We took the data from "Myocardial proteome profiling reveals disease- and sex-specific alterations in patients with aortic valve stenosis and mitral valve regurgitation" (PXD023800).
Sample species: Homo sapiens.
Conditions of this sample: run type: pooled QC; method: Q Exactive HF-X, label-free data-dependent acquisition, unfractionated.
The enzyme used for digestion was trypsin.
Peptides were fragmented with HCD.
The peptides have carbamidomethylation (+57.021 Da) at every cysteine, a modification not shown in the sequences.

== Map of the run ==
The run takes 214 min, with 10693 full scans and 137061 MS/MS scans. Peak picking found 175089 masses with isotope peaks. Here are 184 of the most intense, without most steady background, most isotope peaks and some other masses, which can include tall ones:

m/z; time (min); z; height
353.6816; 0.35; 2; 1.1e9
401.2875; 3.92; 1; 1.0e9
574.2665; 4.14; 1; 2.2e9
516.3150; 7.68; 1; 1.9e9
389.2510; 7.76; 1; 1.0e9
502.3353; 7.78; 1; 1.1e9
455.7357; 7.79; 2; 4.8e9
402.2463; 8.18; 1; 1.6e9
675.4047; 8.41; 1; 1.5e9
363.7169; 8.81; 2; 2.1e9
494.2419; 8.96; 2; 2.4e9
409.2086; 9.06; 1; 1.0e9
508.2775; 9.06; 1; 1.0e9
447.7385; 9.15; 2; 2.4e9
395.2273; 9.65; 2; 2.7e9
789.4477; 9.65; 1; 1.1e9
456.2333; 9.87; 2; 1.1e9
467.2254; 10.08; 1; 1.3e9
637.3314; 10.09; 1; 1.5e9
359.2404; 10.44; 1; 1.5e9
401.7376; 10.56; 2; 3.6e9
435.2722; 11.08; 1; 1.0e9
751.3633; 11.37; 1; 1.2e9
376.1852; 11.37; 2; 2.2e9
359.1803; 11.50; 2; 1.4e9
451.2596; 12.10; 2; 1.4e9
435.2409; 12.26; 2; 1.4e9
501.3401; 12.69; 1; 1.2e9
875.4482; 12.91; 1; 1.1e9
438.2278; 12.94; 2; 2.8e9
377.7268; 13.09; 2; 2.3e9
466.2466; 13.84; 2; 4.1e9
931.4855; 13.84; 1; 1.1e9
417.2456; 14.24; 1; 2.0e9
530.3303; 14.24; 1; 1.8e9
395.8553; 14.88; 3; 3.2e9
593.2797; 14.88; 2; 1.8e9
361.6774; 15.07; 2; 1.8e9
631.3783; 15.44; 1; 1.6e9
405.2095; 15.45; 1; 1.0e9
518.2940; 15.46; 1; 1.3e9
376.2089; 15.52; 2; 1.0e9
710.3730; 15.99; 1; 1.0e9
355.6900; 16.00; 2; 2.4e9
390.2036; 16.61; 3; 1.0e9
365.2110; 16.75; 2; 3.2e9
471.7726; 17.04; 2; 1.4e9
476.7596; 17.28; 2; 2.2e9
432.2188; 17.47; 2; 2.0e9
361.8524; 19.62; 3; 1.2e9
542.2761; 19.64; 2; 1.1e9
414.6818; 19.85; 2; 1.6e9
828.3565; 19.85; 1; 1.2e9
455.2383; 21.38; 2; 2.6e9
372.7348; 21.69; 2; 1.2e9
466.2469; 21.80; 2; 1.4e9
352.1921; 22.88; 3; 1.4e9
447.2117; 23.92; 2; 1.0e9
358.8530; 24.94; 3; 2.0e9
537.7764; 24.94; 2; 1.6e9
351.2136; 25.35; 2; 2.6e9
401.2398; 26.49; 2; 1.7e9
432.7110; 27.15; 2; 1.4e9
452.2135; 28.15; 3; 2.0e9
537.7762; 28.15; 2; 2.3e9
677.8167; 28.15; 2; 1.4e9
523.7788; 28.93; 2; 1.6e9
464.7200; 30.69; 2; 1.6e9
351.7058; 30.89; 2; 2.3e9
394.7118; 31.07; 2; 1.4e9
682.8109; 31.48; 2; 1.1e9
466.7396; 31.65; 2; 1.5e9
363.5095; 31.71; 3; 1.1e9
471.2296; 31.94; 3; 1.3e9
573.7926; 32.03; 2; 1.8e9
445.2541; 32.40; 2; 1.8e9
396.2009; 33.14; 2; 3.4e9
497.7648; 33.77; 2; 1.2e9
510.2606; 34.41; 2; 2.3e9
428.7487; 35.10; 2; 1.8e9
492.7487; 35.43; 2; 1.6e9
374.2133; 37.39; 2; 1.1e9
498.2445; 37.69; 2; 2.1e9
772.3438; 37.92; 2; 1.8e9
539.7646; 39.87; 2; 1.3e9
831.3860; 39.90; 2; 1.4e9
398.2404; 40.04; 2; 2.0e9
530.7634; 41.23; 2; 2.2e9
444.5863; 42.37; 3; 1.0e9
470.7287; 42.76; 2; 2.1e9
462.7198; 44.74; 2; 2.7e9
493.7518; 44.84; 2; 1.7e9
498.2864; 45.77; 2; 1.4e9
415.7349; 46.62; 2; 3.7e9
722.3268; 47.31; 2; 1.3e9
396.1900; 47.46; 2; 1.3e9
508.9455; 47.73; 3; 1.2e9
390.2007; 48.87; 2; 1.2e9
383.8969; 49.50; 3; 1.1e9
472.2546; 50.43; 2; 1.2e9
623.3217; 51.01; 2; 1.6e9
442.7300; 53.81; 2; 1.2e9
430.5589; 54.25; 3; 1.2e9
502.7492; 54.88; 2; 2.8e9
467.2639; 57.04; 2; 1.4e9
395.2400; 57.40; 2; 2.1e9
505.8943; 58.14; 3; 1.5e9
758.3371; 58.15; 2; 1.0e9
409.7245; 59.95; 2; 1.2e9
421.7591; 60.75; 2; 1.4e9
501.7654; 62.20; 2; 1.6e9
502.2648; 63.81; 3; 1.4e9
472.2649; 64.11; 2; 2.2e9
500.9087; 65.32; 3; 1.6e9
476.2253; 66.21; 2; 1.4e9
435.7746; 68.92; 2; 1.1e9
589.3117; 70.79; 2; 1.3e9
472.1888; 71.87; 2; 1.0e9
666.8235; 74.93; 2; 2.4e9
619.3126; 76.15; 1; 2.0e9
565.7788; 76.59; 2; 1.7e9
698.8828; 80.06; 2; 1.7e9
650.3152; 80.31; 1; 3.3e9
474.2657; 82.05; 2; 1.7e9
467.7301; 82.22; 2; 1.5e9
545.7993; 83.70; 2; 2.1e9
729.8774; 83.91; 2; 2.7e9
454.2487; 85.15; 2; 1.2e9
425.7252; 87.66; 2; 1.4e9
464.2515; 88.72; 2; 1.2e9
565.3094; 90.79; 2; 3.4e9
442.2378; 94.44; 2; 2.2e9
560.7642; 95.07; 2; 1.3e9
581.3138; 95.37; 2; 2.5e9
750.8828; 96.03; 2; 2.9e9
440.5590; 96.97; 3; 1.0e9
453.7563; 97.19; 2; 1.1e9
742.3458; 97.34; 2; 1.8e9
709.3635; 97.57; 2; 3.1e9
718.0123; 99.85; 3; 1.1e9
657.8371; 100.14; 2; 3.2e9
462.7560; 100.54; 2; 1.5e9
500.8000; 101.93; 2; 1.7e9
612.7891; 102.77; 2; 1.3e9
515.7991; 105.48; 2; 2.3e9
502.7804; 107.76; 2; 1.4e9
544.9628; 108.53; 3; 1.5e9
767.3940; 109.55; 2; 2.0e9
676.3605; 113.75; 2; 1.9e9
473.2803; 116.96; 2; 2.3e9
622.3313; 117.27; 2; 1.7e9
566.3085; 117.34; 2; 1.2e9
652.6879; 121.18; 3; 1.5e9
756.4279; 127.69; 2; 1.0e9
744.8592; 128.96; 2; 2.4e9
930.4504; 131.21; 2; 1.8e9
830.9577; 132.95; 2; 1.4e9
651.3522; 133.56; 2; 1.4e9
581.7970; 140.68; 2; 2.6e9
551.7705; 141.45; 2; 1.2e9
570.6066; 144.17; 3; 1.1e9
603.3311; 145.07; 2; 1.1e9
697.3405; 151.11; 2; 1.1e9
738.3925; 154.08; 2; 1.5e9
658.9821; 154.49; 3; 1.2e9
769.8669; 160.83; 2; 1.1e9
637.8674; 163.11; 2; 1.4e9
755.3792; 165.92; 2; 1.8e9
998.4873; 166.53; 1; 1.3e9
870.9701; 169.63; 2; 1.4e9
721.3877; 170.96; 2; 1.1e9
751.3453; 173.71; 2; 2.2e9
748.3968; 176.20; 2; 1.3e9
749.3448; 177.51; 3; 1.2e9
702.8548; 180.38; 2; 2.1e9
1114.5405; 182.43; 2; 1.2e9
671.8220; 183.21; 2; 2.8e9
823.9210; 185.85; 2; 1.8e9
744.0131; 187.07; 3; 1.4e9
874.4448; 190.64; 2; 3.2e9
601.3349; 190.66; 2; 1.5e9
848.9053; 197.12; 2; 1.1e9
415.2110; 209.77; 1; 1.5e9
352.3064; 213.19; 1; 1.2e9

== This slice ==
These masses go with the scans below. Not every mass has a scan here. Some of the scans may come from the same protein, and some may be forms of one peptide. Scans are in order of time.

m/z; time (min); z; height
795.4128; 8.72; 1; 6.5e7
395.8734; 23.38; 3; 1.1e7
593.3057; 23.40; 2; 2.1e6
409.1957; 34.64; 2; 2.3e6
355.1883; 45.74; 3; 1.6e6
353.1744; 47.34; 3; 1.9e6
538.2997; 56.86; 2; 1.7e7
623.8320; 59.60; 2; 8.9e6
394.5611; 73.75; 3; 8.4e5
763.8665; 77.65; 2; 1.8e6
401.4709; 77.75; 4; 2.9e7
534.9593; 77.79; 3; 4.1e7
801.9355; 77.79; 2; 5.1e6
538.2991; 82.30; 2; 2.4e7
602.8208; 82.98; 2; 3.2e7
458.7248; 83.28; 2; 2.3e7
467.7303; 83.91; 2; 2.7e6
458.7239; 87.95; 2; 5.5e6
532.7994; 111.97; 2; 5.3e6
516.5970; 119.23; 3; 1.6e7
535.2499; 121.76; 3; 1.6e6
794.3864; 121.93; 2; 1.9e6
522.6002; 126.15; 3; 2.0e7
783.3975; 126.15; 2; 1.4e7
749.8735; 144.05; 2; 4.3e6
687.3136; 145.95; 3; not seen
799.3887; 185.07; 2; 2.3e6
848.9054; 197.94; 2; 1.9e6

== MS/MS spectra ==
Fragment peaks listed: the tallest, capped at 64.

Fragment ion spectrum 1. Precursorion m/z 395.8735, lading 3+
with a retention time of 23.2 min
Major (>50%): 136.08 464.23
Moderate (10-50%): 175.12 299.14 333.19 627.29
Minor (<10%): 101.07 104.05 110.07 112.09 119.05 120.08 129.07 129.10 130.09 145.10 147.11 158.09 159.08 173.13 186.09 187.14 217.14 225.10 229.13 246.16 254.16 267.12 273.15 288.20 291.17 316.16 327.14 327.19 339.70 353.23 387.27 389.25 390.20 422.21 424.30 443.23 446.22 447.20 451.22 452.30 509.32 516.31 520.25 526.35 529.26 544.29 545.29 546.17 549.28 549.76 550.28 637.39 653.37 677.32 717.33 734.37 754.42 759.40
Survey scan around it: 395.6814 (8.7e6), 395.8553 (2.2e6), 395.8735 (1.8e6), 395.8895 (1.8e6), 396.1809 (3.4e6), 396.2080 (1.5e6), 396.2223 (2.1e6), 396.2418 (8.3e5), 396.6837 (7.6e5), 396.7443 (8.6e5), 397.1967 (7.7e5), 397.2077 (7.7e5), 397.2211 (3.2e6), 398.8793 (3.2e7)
Top candidate: KGDMTHELVR 90%
From: Tensin-1 (TNS1, Q9HBL0)
Annotated peaks: [(175.12, "y1"), (110.07, "Imm-H"), (516.31, "y4"), (104.05, "Imm-M"), (529.26, "y9++"), (158.09, "y1-NH3"), (653.37, "y5"), (390.20, "parent-NH3+++"), (387.27, "y3"), (327.19, "y5++"), (520.25, "y9-H2O++"), (443.23, "y7++"), (754.42, "y6"), (112.09, "Imm-R-NH3")]

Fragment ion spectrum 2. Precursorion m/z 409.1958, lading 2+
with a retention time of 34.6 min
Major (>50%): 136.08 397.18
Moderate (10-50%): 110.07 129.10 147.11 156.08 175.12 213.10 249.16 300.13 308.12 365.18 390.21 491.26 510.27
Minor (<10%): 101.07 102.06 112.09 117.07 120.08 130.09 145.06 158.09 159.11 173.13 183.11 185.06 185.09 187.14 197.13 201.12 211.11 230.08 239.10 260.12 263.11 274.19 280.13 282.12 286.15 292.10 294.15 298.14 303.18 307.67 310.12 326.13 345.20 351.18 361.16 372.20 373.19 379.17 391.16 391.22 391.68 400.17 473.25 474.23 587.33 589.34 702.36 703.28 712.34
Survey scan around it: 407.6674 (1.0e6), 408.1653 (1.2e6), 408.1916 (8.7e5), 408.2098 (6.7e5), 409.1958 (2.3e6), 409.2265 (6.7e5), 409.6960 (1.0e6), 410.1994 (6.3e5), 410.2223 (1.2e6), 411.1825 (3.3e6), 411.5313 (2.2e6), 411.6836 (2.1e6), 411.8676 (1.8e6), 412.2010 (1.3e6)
Top candidate: SGYIPSGH 99%
From: Tensin-1 (TNS1, Q9HBL0)
Annotated peaks: [(136.08, "Imm-Y"), (397.18, "y4"), (156.08, "y1"), (308.12, "b3"), (213.10, "y2"), (300.13, "y3"), (110.07, "Imm-H"), (510.27, "y5"), (145.06, "b2"), (280.13, "a3"), (379.17, "y4-H2O"), (185.09, "int PS"), (117.07, "a2"), (712.34, "y7-H2O"), (282.12, "y3-H2O")]

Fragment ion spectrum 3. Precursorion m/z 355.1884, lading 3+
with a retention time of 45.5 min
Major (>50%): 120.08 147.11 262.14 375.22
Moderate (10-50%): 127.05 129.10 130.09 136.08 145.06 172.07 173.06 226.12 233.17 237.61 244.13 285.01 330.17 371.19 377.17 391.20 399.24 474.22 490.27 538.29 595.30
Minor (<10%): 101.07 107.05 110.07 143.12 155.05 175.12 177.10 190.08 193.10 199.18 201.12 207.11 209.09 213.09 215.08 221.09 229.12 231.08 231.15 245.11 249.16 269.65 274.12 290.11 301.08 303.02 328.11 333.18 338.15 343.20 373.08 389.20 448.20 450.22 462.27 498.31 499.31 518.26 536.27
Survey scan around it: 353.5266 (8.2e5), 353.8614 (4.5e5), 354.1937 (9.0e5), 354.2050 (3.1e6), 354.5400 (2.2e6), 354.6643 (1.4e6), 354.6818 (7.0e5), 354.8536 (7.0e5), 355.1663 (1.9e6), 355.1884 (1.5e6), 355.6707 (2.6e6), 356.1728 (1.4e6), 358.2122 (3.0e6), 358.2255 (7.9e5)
Top candidate: KDVFVPDDK picked at isotope +1 99%
From: Myosin-7 (MYH7, P12883)
Annotated peaks: [(262.14, "y2"), (120.08, "Imm-F"), (147.11, "y1"), (129.10, "y1-H2O"), (130.09, "y1-NH3"), (474.22, "y4"), (244.13, "b2"), (490.27, "b4"), (237.61, "y4++"), (226.12, "b2-H2O"), (377.17, "y3"), (343.20, "b3"), (328.11, "int PDD"), (245.11, "y2-NH3"), (462.27, "a4")]

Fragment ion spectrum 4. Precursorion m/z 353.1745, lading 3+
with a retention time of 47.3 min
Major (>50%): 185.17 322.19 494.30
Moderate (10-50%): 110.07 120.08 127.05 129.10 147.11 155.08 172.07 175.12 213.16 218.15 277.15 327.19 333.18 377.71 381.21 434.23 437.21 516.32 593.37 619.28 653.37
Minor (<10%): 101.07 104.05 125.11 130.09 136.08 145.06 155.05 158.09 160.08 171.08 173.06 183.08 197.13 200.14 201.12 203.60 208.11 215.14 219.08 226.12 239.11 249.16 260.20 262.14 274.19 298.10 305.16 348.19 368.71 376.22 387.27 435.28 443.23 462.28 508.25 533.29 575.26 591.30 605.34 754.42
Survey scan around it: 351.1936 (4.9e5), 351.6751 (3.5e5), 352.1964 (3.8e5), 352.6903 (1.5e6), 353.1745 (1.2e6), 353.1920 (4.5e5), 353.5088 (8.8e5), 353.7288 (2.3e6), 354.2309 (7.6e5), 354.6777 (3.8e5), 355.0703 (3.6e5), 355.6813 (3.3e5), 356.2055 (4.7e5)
Against scan 1, this peptide measures about 128.10 Da lighter. Recurring here: that scan's y1, y3, y4, y5, y5++, y6 and y7++.
Top candidate: GDMTHELVR 99%
From: Tensin-1 (TNS1, Q9HBL0)
Annotated peaks: [(327.19, "y5++"), (516.32, "y4"), (175.12, "y1"), (377.71, "y6++"), (110.07, "Imm-H"), (434.23, "y7-H2O++"), (653.37, "y5"), (104.05, "Imm-M"), (387.27, "y3"), (145.06, "a2"), (443.23, "y7++"), (158.09, "y1-NH3"), (173.06, "b2"), (754.42, "y6"), (155.05, "b2-H2O"), (274.19, "y2"), (368.71, "y6-H2O++")]

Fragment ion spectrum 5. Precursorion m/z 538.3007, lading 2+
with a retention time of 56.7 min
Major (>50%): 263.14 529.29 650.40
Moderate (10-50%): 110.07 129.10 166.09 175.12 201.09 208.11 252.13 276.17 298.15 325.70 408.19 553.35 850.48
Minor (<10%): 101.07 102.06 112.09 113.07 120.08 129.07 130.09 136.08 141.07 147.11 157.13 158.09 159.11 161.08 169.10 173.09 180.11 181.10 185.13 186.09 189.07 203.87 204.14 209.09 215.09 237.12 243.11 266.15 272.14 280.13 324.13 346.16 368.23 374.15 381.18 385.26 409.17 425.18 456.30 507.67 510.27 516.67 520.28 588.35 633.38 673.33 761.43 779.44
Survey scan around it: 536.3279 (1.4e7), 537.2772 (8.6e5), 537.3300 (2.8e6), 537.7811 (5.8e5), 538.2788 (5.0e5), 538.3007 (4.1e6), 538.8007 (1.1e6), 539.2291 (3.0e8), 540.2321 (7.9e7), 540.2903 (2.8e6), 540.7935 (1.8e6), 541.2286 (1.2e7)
Top candidate: QPAEPPAPLR 99%
From: Tensin-1 (TNS1, Q9HBL0)
Annotated peaks: [(650.40, "y6"), (529.29, "parent-H2O++"), (325.70, "y6++"), (201.09, "int AE"), (553.35, "y5"), (208.11, "b2-H2O"), (850.48, "y8"), (175.12, "y1"), (408.19, "b4-H2O"), (385.26, "y3"), (209.09, "b2-NH3"), (102.06, "Imm-E"), (633.38, "y6-NH3"), (173.09, "int AE-CO"), (280.13, "b3-NH3"), (673.33, "b7-H2O"), (112.09, "Imm-R-NH3"), (779.44, "y7"), (761.43, "y7-H2O"), (456.30, "y4"), (169.10, "int PA"), (266.15, "int PPA"), (368.23, "y3-NH3"), (158.09, "y1-NH3"), (409.17, "b4-NH3"), (101.07, "a1")]

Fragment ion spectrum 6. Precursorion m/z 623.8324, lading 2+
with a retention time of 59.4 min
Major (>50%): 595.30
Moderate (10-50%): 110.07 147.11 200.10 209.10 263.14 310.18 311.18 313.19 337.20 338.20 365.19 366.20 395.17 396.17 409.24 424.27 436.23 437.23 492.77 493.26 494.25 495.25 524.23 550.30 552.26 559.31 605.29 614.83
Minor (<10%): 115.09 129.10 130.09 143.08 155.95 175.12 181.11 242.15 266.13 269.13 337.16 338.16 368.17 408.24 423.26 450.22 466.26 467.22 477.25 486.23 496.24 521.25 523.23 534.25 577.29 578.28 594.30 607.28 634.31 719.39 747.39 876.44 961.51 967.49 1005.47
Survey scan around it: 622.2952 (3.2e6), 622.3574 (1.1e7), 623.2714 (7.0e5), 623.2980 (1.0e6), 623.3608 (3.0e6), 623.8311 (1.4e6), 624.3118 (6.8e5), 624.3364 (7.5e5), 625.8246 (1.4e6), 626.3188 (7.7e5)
Top candidate: ERLEAQTRPF 70%
From: Myosin-7 (MYH7, P12883) (or a close relative), if the peptide is right
Annotated peaks: [(559.31, "y9++"), (614.83, "parent-H2O++"), (492.77, "b8++"), (263.14, "y2"), (961.51, "y8"), (719.39, "y6"), (269.13, "b2-NH3")]

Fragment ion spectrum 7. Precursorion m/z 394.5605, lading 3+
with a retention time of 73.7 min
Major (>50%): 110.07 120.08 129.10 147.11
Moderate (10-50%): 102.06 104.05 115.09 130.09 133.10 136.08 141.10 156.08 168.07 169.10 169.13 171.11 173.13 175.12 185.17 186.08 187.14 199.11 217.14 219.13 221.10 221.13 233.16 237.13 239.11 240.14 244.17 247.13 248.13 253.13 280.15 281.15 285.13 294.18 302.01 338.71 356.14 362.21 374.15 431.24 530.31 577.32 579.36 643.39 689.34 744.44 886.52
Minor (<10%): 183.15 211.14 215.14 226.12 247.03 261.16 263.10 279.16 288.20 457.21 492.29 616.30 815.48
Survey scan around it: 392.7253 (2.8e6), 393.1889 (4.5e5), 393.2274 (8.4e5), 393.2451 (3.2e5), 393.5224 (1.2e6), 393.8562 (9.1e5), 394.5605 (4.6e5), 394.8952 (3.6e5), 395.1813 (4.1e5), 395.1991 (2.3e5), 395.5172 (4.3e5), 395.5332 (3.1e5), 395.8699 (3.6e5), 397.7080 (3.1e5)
Top candidate: PTPAATIVHFK 99%
From: Tensin-1 (TNS1, Q9HBL0)
Annotated peaks: [(147.11, "y1"), (120.08, "Imm-F"), (110.07, "Imm-H"), (129.10, "y1-H2O"), (171.11, "a2"), (130.09, "y1-NH3"), (199.11, "b2"), (431.24, "y3"), (294.18, "y2"), (530.31, "y4"), (240.14, "int PAA"), (744.44, "y6"), (362.21, "y10+++"), (643.39, "y5"), (886.52, "y8"), (815.48, "y7"), (492.29, "y9++")]

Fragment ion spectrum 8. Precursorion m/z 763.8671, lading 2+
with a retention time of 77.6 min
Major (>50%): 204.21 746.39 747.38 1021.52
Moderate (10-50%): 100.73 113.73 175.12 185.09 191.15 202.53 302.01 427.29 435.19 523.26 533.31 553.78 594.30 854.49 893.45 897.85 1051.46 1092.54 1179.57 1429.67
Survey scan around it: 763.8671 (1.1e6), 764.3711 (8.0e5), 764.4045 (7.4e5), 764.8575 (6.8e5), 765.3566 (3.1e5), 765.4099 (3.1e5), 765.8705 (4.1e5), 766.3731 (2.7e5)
Top candidate: PSYSAQEGLAGYQR 99%
From: Tensin-1 (TNS1, Q9HBL0)
Annotated peaks: [(747.38, "y7-NH3"), (1021.52, "y9"), (185.09, "b2"), (1092.54, "y10"), (594.30, "y5"), (893.45, "y8"), (175.12, "y1"), (435.19, "b4"), (1429.67, "y13"), (523.26, "y4"), (1179.57, "y11")]

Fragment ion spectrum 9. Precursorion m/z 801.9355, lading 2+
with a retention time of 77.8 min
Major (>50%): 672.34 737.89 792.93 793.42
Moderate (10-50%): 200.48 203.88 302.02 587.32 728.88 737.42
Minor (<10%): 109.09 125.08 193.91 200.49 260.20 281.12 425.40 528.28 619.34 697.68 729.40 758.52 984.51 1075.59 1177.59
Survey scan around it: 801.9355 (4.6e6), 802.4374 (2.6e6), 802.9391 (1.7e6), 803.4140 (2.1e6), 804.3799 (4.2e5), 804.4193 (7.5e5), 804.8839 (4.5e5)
Top candidate: ERLEAQTRPFDLK 90%
From: Myosin-7 (MYH7, P12883)
Annotated peaks: [(672.34, "b11++"), (792.93, "parent-H2O++"), (793.42, "parent-NH3++"), (737.42, "y12++"), (728.88, "b12++"), (1075.59, "y9"), (619.34, "y5"), (984.51, "b8"), (528.28, "b4"), (260.20, "y2")]

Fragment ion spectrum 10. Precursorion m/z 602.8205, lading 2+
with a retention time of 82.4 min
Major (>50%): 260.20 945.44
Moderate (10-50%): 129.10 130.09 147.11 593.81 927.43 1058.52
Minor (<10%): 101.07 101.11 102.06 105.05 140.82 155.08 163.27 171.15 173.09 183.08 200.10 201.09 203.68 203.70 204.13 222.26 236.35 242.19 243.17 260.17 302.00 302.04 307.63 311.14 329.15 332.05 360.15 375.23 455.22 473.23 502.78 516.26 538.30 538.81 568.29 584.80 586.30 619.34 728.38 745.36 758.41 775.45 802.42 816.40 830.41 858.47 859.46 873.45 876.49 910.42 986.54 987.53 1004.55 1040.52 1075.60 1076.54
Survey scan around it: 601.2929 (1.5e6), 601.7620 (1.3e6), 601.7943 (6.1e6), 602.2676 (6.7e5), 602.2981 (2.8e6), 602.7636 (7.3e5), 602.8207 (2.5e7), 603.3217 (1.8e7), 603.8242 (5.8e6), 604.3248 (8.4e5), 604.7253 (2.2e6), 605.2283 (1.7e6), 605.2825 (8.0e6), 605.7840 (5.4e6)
Relative to scan 9, the neutral mass is about 398.23 Da lighter. The peaks in common include that scan's y2, y5 and y9. Moved by the same mass, divided by the ion's charge: scan 9's b11++ to 473.23 (b8++ here), y12++ to 538.30 (y9++ here).
Top candidate: EAQTRPFDLK 99%
From: Myosin-7 (MYH7, P12883)
Annotated peaks: [(945.44, "b8"), (260.20, "y2"), (147.11, "y1"), (129.10, "y1-H2O"), (593.81, "parent-H2O++"), (927.43, "b8-H2O"), (130.09, "y1-NH3"), (1058.52, "b9"), (173.09, "a2"), (876.49, "y7"), (619.34, "y5"), (1004.55, "y8"), (586.30, "b5"), (242.19, "y2-H2O"), (538.30, "y9++"), (101.07, "Imm-Q"), (568.29, "b5-H2O"), (502.78, "y8++"), (360.15, "int PFD"), (183.08, "b2-H2O"), (1040.52, "b9-H2O"), (375.23, "y3"), (775.45, "y6"), (311.14, "b3-H2O"), (201.09, "b2"), (802.42, "a7"), (1075.60, "y9"), (758.41, "y6-NH3"), (830.41, "b7"), (200.10, "int AQ"), (987.53, "y8-NH3"), (986.54, "y8-H2O"), (516.26, "int RPFD"), (102.06, "a1"), (859.46, "y7-NH3"), (473.23, "b8++"), (101.11, "Imm-K"), (243.17, "y2-NH3"), (329.15, "b3")]

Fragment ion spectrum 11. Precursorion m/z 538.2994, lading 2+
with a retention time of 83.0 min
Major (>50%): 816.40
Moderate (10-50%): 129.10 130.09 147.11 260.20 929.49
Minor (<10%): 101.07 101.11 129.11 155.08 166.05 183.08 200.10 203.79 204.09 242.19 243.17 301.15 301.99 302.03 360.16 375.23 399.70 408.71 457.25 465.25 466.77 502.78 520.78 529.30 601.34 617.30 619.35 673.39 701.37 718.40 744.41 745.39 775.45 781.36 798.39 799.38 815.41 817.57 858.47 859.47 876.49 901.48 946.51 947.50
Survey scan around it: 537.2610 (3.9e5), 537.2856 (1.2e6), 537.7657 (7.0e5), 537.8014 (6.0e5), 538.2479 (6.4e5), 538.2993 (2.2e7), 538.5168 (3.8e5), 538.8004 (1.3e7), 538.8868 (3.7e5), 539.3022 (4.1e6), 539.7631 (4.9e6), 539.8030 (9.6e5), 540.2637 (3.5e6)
Compared with scan 10, the neutral mass is about 129.04 Da lighter. Recurring here: scan 10's y1, y2, y3, y5, y6, y7 and y8++. Shifted by that mass, divided by the ion's charge: scan 10's b3 to 200.10 (b2 here), b5 to 457.25 (b4 here), b7 to 701.37 (b6 here), b8 to 816.40 (b7 here), b8++ to 408.71 (b7++ here).
Top candidate: AQTRPFDLK 99%
From: Myosin-7 (MYH7, P12883)
Annotated peaks: [(816.40, "b7"), (260.20, "y2"), (147.11, "y1"), (129.10, "y1-H2O"), (130.09, "y1-NH3"), (929.49, "b8"), (876.49, "y7"), (457.25, "b4"), (242.19, "y2-H2O"), (200.10, "b2"), (183.08, "b2-NH3"), (529.30, "parent-H2O++"), (619.35, "y5"), (701.37, "b6"), (798.39, "b7-H2O"), (360.16, "int PFD"), (799.38, "b7-NH3"), (502.78, "y8++"), (858.47, "y7-H2O"), (243.17, "y2-NH3"), (399.70, "b7-H2O++"), (901.48, "a8"), (859.47, "y7-NH3"), (375.23, "y3"), (775.45, "y6"), (129.11, "Imm-R"), (101.11, "Imm-K"), (101.07, "Imm-Q"), (601.34, "y5-H2O"), (301.15, "b3"), (408.71, "b7++"), (465.25, "b8++")]

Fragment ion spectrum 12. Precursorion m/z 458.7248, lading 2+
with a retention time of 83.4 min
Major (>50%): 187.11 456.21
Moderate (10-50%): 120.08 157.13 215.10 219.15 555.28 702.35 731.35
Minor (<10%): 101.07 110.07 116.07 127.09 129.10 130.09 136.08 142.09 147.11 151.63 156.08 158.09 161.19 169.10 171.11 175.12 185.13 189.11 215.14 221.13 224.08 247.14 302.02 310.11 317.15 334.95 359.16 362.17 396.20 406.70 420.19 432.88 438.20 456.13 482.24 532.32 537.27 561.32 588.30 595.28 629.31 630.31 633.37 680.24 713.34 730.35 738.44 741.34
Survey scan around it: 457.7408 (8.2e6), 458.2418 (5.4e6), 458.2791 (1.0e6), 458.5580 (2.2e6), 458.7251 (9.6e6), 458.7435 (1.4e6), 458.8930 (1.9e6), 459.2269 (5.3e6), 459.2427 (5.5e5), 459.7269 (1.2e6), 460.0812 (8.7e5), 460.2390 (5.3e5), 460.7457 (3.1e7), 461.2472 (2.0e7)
Top candidate: DVFVPD[Dehydrated]DK 45%; alternatively DVFVPDD[Dehydrated]K 45%
From: Myosin-7 (MYH7, P12883)
Annotated peaks (best match): [(456.21, "y4"), (187.11, "a2"), (120.08, "Imm-F"), (215.10, "b2"), (702.35, "y6"), (219.15, "int VF-CO"), (555.28, "y5"), (438.20, "y4-H2O"), (147.11, "y1"), (247.14, "int VF"), (362.17, "b3"), (129.10, "y1-H2O"), (359.16, "y3"), (537.27, "y5-H2O"), (310.11, "int PD[Dehydrated]D"), (130.09, "y1-NH3")]

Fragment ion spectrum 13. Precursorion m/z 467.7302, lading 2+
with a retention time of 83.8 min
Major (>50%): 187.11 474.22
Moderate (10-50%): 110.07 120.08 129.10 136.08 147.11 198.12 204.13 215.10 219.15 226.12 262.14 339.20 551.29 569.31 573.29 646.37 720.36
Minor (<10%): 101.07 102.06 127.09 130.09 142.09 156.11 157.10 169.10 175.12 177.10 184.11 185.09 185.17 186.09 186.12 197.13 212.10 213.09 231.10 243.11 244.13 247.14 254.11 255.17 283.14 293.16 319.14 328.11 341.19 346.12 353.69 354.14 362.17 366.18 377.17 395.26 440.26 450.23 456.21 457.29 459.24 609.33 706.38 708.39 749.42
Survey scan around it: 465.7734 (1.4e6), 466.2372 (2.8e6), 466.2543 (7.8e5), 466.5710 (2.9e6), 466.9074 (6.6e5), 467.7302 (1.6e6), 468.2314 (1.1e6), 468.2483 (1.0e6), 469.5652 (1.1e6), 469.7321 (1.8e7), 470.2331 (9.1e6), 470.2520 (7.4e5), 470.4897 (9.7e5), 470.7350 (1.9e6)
Top candidate: DVFVPDDK 99%
From: Myosin-7 (MYH7, P12883)
Annotated peaks: [(187.11, "a2"), (474.22, "y4"), (120.08, "Imm-F"), (129.10, "y1-H2O"), (262.14, "y2"), (215.10, "b2"), (720.36, "y6"), (147.11, "y1"), (219.15, "int VF-CO"), (573.29, "y5"), (456.21, "y4-H2O"), (328.11, "int PDD"), (130.09, "y1-NH3"), (362.17, "b3"), (185.09, "int PD-CO"), (377.17, "y3"), (247.14, "int VF"), (244.13, "y2-H2O"), (213.09, "int PD"), (197.13, "int VP")]

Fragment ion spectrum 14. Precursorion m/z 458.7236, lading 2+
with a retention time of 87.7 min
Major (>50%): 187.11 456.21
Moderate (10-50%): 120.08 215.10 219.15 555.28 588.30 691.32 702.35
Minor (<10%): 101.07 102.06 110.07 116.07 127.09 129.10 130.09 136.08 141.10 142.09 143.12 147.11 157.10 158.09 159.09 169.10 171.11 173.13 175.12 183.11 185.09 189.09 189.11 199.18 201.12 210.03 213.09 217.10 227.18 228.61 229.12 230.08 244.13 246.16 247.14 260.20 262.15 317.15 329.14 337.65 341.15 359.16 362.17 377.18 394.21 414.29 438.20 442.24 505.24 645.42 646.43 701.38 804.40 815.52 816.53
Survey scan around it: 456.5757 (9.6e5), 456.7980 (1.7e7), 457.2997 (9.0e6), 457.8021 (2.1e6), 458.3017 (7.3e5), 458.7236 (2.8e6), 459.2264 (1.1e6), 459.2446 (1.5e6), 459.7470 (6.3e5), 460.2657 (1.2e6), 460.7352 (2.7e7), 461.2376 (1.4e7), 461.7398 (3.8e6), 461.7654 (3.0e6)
Compared with scan 13, this peptide measures about 18.01 Da lighter. Recurring here: scan 13's b2, b3 and y1. Moved by the same mass: scan 13's y2 to 244.13, y3 to 359.16, y4 to 456.21, y5 to 555.28, y6 to 702.35.
Top candidate: DVFVPDD[Dehydrated]K 75%; alternatively DVFVPD[Dehydrated]DK 15%
From: Myosin-7 (MYH7, P12883)
Annotated peaks (best match): [(456.21, "y4"), (187.11, "a2"), (120.08, "Imm-F"), (702.35, "y6"), (215.10, "b2"), (555.28, "y5"), (219.15, "int VF-CO"), (359.16, "y3"), (129.10, "y1-H2O"), (244.13, "y2"), (438.20, "y4-H2O"), (147.11, "y1"), (362.17, "b3"), (247.14, "int VF"), (130.09, "y1-NH3"), (213.09, "int PD"), (341.15, "y3-H2O"), (228.61, "y4++"), (185.09, "int PD-CO")]

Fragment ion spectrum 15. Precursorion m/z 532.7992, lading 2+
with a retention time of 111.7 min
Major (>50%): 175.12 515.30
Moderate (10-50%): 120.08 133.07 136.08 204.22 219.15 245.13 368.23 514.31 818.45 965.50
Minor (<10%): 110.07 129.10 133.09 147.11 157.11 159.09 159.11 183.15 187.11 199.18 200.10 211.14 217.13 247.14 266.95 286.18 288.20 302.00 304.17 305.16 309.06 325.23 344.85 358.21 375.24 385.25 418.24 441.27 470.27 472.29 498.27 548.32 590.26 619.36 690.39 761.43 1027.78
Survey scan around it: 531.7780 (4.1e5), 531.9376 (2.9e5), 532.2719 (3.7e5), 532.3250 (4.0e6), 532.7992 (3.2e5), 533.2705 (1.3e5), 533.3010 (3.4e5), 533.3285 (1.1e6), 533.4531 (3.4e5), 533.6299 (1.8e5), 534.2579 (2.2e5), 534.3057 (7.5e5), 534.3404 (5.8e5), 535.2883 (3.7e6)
Top candidate: VFGAAAPYLR 99%
From: Myosin-7 (MYH7, P12883)
Annotated peaks: [(175.12, "y1"), (120.08, "Imm-F"), (818.45, "y8"), (219.15, "a2"), (136.08, "Imm-Y"), (965.50, "y9"), (690.39, "y6"), (548.32, "y4"), (304.17, "b3"), (288.20, "y2"), (247.14, "b2"), (619.36, "y5"), (157.11, "y1-H2O"), (761.43, "y7"), (200.10, "int GAA")]

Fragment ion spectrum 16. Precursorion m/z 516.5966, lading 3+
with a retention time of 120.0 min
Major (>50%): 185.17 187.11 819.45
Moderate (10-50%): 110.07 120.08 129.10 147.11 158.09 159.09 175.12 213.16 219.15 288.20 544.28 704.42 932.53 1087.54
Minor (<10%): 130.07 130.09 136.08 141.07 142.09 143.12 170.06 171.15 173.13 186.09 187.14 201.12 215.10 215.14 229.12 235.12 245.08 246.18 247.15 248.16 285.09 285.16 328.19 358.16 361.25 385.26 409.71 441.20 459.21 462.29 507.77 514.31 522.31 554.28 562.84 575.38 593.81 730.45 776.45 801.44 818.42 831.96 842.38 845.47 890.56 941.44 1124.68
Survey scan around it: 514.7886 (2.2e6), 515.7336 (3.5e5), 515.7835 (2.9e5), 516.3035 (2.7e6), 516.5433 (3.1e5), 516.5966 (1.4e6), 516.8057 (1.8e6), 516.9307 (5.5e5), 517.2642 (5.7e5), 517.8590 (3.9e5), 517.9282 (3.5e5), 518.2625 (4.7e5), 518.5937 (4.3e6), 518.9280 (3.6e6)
Top candidate: DVFVPD[Dehydrated]DKQEFVK 15%; alternatively DVFVPDD[Dehydrated]KQEFVK 15%; alternatively DVFVPDDKQE[Dehydrated]FVK 5%
From: Myosin-7 (MYH7, P12883), if the peptide is right
Annotated peaks (best match): [(187.11, "a2"), (544.28, "y9++"), (120.08, "Imm-F"), (1087.54, "y9"), (147.11, "y1"), (129.10, "y1-H2O"), (215.10, "b2"), (130.09, "y1-NH3"), (246.18, "y2"), (593.81, "y10++")]

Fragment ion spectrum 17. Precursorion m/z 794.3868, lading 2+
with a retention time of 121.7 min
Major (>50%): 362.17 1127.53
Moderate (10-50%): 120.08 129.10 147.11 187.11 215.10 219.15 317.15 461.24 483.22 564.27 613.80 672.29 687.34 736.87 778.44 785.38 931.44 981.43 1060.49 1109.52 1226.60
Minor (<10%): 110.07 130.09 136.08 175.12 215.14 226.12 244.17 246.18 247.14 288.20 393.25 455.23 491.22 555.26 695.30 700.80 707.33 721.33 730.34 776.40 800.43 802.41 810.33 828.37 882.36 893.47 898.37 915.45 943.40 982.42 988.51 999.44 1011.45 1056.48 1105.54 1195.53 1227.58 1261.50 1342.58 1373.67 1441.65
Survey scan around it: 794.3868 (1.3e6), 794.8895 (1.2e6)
Against scan 13, this peptide measures about 653.31 Da heavier. Recurring here: that scan's b2, b3 and y1. Shifted by that mass: that scan's y4 to 1127.53 (y9 here), y5 to 1226.60 (y10 here), y6 to 1373.67 (y11 here).
Top candidate: DVFVPDDKQEFVK, carrying a sodium ion in place of a proton (+21.982 Da) at an undetermined site 90%
From: Myosin-7 (MYH7, P12883)
Annotated peaks: [(1127.53, "y9"), (362.17, "b3"), (215.10, "b2"), (120.08, "Imm-F"), (187.11, "a2"), (564.27, "y9++"), (785.38, "parent-H2O++"), (147.11, "y1"), (687.34, "y11++"), (129.10, "y1-H2O"), (219.15, "int VF-CO"), (1226.60, "y10"), (736.87, "y12++"), (1109.52, "y9-H2O"), (613.80, "y10++"), (461.24, "b4"), (778.44, "y6"), (810.33, "b7"), (130.09, "y1-NH3"), (246.18, "y2"), (247.14, "int VF"), (893.47, "y7"), (1373.67, "y11"), (721.33, "b12++"), (393.25, "y3"), (695.30, "b6"), (1441.65, "b12"), (1342.58, "b11"), (1195.53, "b10"), (555.26, "y9-H2O++")]

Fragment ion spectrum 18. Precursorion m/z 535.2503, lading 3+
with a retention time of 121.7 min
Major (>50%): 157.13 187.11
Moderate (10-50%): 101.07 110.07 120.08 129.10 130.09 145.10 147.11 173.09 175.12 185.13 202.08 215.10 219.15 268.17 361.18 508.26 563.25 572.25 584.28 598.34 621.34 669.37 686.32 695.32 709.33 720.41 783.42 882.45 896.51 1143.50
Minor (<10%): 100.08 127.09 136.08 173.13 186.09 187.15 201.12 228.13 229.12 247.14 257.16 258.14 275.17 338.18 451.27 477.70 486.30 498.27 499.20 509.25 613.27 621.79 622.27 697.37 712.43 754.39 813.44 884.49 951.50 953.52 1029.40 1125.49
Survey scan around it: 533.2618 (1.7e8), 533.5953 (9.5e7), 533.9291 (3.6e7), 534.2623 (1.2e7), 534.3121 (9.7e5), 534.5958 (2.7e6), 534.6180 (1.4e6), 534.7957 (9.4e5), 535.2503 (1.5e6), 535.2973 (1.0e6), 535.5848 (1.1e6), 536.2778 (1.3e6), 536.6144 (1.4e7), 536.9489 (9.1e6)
Top candidate: DVFVPDDKQEFVK plus a calcium ion in place of two protons (+37.947 Da), site not determined 40%
From: Myosin-7 (MYH7, P12883), if the peptide is right
Annotated peaks: [(187.11, "a2"), (572.25, "y9++"), (120.08, "Imm-F"), (695.32, "y11++"), (147.11, "y1"), (129.10, "y1-H2O"), (563.25, "y9-H2O++"), (130.09, "y1-NH3"), (686.32, "y11-H2O++"), (215.10, "b2"), (1143.50, "y9"), (101.07, "Imm-Q"), (477.70, "b8++"), (613.27, "y10-NH3++"), (621.79, "y10++"), (1125.49, "y9-H2O")]

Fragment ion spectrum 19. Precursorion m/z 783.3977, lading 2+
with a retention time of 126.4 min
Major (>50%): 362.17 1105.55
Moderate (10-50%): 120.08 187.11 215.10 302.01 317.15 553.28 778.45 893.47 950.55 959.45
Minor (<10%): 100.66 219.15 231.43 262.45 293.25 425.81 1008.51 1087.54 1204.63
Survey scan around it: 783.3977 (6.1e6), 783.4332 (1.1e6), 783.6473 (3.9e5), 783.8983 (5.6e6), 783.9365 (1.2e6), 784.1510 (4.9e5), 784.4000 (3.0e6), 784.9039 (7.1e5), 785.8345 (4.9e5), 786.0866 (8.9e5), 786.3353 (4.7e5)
Against scan 17, the neutral mass is about 21.98 Da lighter. Shared peaks include scan 17's b2, b3, y6 and y7. Moved by the same mass, divided by the ion's charge: scan 17's y9 to 1105.55, y9++ to 553.28, y10 to 1204.63.
Top candidate: DVFVPDDKQEFVK 99%
From: Myosin-7 (MYH7, P12883)
Annotated peaks: [(1105.55, "y9"), (362.17, "b3"), (215.10, "b2"), (120.08, "Imm-F"), (553.28, "y9++"), (187.11, "a2"), (778.45, "y6"), (893.47, "y7"), (1087.54, "y9-H2O"), (1008.51, "y8"), (1204.63, "y10")]

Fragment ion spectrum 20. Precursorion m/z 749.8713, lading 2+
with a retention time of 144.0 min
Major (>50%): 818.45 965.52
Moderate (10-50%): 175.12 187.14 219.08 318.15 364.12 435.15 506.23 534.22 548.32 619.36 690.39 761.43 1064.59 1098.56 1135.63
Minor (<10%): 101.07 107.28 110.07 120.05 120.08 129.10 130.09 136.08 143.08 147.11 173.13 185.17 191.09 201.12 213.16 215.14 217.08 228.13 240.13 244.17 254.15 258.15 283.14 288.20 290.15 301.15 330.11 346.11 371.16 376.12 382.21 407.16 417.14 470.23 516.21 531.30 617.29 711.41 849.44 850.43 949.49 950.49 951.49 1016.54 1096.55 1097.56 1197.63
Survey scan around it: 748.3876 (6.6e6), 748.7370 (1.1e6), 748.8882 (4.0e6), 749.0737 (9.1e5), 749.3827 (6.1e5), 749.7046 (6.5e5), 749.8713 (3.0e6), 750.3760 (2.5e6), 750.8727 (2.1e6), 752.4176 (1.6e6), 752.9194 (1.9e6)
Against scan 15, the neutral mass is about 434.14 Da heavier. Shared peaks include scan 15's y1, y2, y4, y5, y6, y7, y8 and y9.
Top candidate: SEM[Oxidation]AVFGAAAPYLR 99%
From: Myosin-7 (MYH7, P12883)
Annotated peaks: [(965.52, "y9"), (818.45, "y8"), (435.15, "b4"), (364.12, "b3"), (548.32, "y4"), (1064.59, "y10"), (690.39, "y6"), (318.15, "int M[Oxidation]AV"), (619.36, "y5"), (1135.63, "y11"), (761.43, "y7"), (175.12, "y1"), (219.08, "int M[Oxidation]A"), (534.22, "b5"), (506.23, "a5"), (120.08, "Imm-F"), (136.08, "Imm-Y"), (417.14, "b4-H2O"), (531.30, "y4-NH3"), (371.16, "b4-CH4SO"), (516.21, "b5-H2O"), (470.23, "b5-CH4SO"), (407.16, "a4"), (288.20, "y2"), (346.11, "b3-H2O"), (143.08, "int AA"), (217.08, "b2"), (191.09, "int M[Oxidation]A-CO"), (240.13, "int AAP"), (617.29, "b6-CH4SO")]

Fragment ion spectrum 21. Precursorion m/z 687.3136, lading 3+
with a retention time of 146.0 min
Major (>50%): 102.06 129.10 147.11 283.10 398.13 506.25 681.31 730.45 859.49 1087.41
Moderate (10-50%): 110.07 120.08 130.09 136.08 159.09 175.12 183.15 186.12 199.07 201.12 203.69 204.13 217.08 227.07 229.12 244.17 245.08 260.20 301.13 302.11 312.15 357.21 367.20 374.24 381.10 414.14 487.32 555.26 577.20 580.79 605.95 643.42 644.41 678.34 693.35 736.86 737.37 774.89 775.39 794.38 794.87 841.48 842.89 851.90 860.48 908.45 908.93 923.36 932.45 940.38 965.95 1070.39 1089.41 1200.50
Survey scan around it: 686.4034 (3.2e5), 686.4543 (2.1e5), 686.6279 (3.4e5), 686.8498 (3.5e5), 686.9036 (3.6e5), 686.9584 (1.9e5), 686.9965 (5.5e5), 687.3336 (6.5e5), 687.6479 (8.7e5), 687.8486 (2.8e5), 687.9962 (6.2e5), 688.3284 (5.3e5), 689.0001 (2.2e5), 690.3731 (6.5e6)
Top candidate: EDLDDAFKDDRFPEYGK 99%
From: Tensin-1 (TNS1, Q9HBL0)
Annotated peaks: [(147.11, "y1"), (102.06, "a1"), (506.25, "y8++"), (681.31, "parent-H2O+++"), (129.10, "y1-H2O"), (851.90, "y14++"), (794.38, "y13++"), (120.08, "Imm-F"), (908.45, "y15++"), (245.08, "b2"), (367.20, "y3"), (136.08, "Imm-Y"), (227.07, "b2-H2O"), (737.37, "y12++ isotope"), (736.86, "y12++"), (130.09, "y1-NH3"), (217.08, "a2"), (204.13, "y2"), (965.95, "y16++"), (555.26, "y9-NH3++"), (605.95, "y15+++"), (186.12, "y2-H2O"), (842.89, "y14-H2O++")]

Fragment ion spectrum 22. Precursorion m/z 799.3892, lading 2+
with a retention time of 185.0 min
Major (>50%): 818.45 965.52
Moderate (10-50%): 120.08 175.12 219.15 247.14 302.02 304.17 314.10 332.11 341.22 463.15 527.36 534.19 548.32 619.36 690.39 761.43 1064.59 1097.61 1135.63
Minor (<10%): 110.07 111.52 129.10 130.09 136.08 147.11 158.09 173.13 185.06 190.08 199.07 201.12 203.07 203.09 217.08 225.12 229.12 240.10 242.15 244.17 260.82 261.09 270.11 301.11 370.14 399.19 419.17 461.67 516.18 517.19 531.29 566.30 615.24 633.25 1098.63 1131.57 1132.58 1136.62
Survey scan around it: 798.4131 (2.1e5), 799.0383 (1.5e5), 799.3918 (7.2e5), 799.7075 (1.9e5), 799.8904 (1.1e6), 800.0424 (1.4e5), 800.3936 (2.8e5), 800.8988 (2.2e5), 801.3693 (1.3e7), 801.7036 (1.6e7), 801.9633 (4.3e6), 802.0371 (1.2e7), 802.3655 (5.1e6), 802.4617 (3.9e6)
Against scan 15, this peptide measures about 533.18 Da heavier. Recurring here: that scan's y1, y4, y5, y6, y7, y8 and y9.
Top candidate: DSEMAVFGAAAPYLR 99%
From: Myosin-7 (MYH7, P12883)
Annotated peaks: [(965.52, "y9"), (818.45, "y8"), (1064.59, "y10"), (548.32, "y4"), (534.19, "b5"), (690.39, "y6"), (332.11, "b3"), (314.10, "b3-H2O"), (619.36, "y5"), (1135.63, "y11"), (463.15, "b4"), (120.08, "Imm-F"), (247.14, "int VF"), (761.43, "y7"), (304.17, "int VFG"), (175.12, "y1"), (219.15, "int VF-CO"), (516.18, "b5-H2O"), (531.29, "y4-NH3"), (633.25, "b6"), (203.09, "int MA"), (136.08, "Imm-Y"), (615.24, "b6-H2O"), (217.08, "int SE"), (203.07, "b2"), (185.06, "b2-H2O"), (199.07, "int SE-H2O"), (158.09, "y1-NH3"), (261.09, "int EM")]

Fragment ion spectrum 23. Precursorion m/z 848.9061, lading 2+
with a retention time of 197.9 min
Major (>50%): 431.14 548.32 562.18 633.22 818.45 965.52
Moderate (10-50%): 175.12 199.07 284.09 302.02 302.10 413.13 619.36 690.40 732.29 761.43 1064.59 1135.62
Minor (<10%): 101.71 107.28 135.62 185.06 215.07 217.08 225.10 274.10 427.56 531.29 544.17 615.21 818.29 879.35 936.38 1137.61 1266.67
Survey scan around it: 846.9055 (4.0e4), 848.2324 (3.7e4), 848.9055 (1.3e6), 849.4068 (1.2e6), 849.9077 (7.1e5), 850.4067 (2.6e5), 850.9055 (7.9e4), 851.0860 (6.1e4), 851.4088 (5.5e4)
Against scan 22, this peptide measures about 99.03 Da heavier. Recurring here: scan 22's y4, y5, y6, y7, y8, y9, y10 and y11. Shifted by that mass: scan 22's b2 to 302.10 (b3 here), b3 to 431.14 (b4 here), b4 to 562.18 (b5 here), b5 to 633.22 (b6 here), b6 to 732.29 (b7 here).
Top candidate: [Acetyl]-GDSEMAVFGAAAPYLR 99%
From: Myosin-7 (MYH7, P12883)
Annotated peaks: [(965.52, "y9"), (431.14, "b4"), (633.22, "b6"), (818.45, "y8"), (562.18, "b5"), (548.32, "y4"), (413.13, "b4-H2O"), (1064.59, "y10"), (619.36, "y5"), (1135.62, "y11"), (732.29, "b7"), (690.40, "y6"), (284.09, "b3-H2O"), (761.43, "y7"), (175.12, "y1"), (302.10, "b3"), (199.07, "int SE-H2O"), (1266.67, "y12"), (544.17, "b5-H2O"), (531.29, "y4-NH3"), (936.38, "b9"), (274.10, "a3"), (615.21, "b6-H2O"), (217.08, "int SE"), (879.35, "b8"), (215.07, "b2")]

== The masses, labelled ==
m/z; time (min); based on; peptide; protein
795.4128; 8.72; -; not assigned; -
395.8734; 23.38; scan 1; KGDMTHELVR; TNS1
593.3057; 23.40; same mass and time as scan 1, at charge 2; KGDMTHELVR; TNS1
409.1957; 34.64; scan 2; SGYIPSGH; TNS1
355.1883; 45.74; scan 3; KDVFVPDDK picked at isotope +1; MYH7
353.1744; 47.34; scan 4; GDMTHELVR; TNS1
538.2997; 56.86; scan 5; QPAEPPAPLR; TNS1
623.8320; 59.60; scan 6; ERLEAQTRPF (uncertain); MYH7 (or a close relative), if the peptide is right
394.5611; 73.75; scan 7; PTPAATIVHFK; TNS1
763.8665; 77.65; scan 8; PSYSAQEGLAGYQR; TNS1
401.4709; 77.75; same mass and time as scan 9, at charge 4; ERLEAQTRPFDLK; MYH7
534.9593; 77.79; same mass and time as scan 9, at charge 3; ERLEAQTRPFDLK; MYH7
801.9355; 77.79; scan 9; ERLEAQTRPFDLK; MYH7
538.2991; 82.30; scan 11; AQTRPFDLK; MYH7
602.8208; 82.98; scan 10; EAQTRPFDLK; MYH7
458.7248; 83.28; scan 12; DVFVPD[Dehydrated]DK (site uncertain); MYH7
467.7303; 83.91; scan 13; DVFVPDDK; MYH7
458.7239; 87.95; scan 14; DVFVPDD[Dehydrated]K (site uncertain); MYH7
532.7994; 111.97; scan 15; VFGAAAPYLR; MYH7
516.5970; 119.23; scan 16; DVFVPD[Dehydrated]DKQEFVK (only a guess); MYH7, if the peptide is right
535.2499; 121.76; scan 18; DVFVPDDKQEFVK with a calcium ion in place of two protons (+37.947 Da); the site is not settled (only a guess); MYH7, if the peptide is right
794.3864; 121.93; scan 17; DVFVPDDKQEFVK plus a sodium ion in place of a proton (+21.982 Da), site not determined; MYH7
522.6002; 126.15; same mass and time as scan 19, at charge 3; DVFVPDDKQEFVK; MYH7
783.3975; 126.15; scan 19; DVFVPDDKQEFVK; MYH7
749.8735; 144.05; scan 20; SEM[Oxidation]AVFGAAAPYLR; MYH7
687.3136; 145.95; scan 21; EDLDDAFKDDRFPEYGK; TNS1
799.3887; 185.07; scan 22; DSEMAVFGAAAPYLR; MYH7
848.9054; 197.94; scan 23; [Acetyl]-GDSEMAVFGAAAPYLR; MYH7

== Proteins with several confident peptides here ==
- Scans 1, 2, 4, 5, 7, 8 and 21: 7 peptides of Tensin-1 (TNS1, Q9HBL0). These scans cover residues 408-424, 705-718, 889-896, 1010-1019, 1620-1629 and 1734-1744 of its 1839 residues.
- Scans 3, 9, 10, 11, 12, 13, 14, 15, 17, 19, 20, 22 and 23: 10 peptides of Myosin-7 (MYH7, P12883). These scans cover residues 2-17 and 22-48 of its 1935 residues. Scans 6, 16 and 18 may belong here too.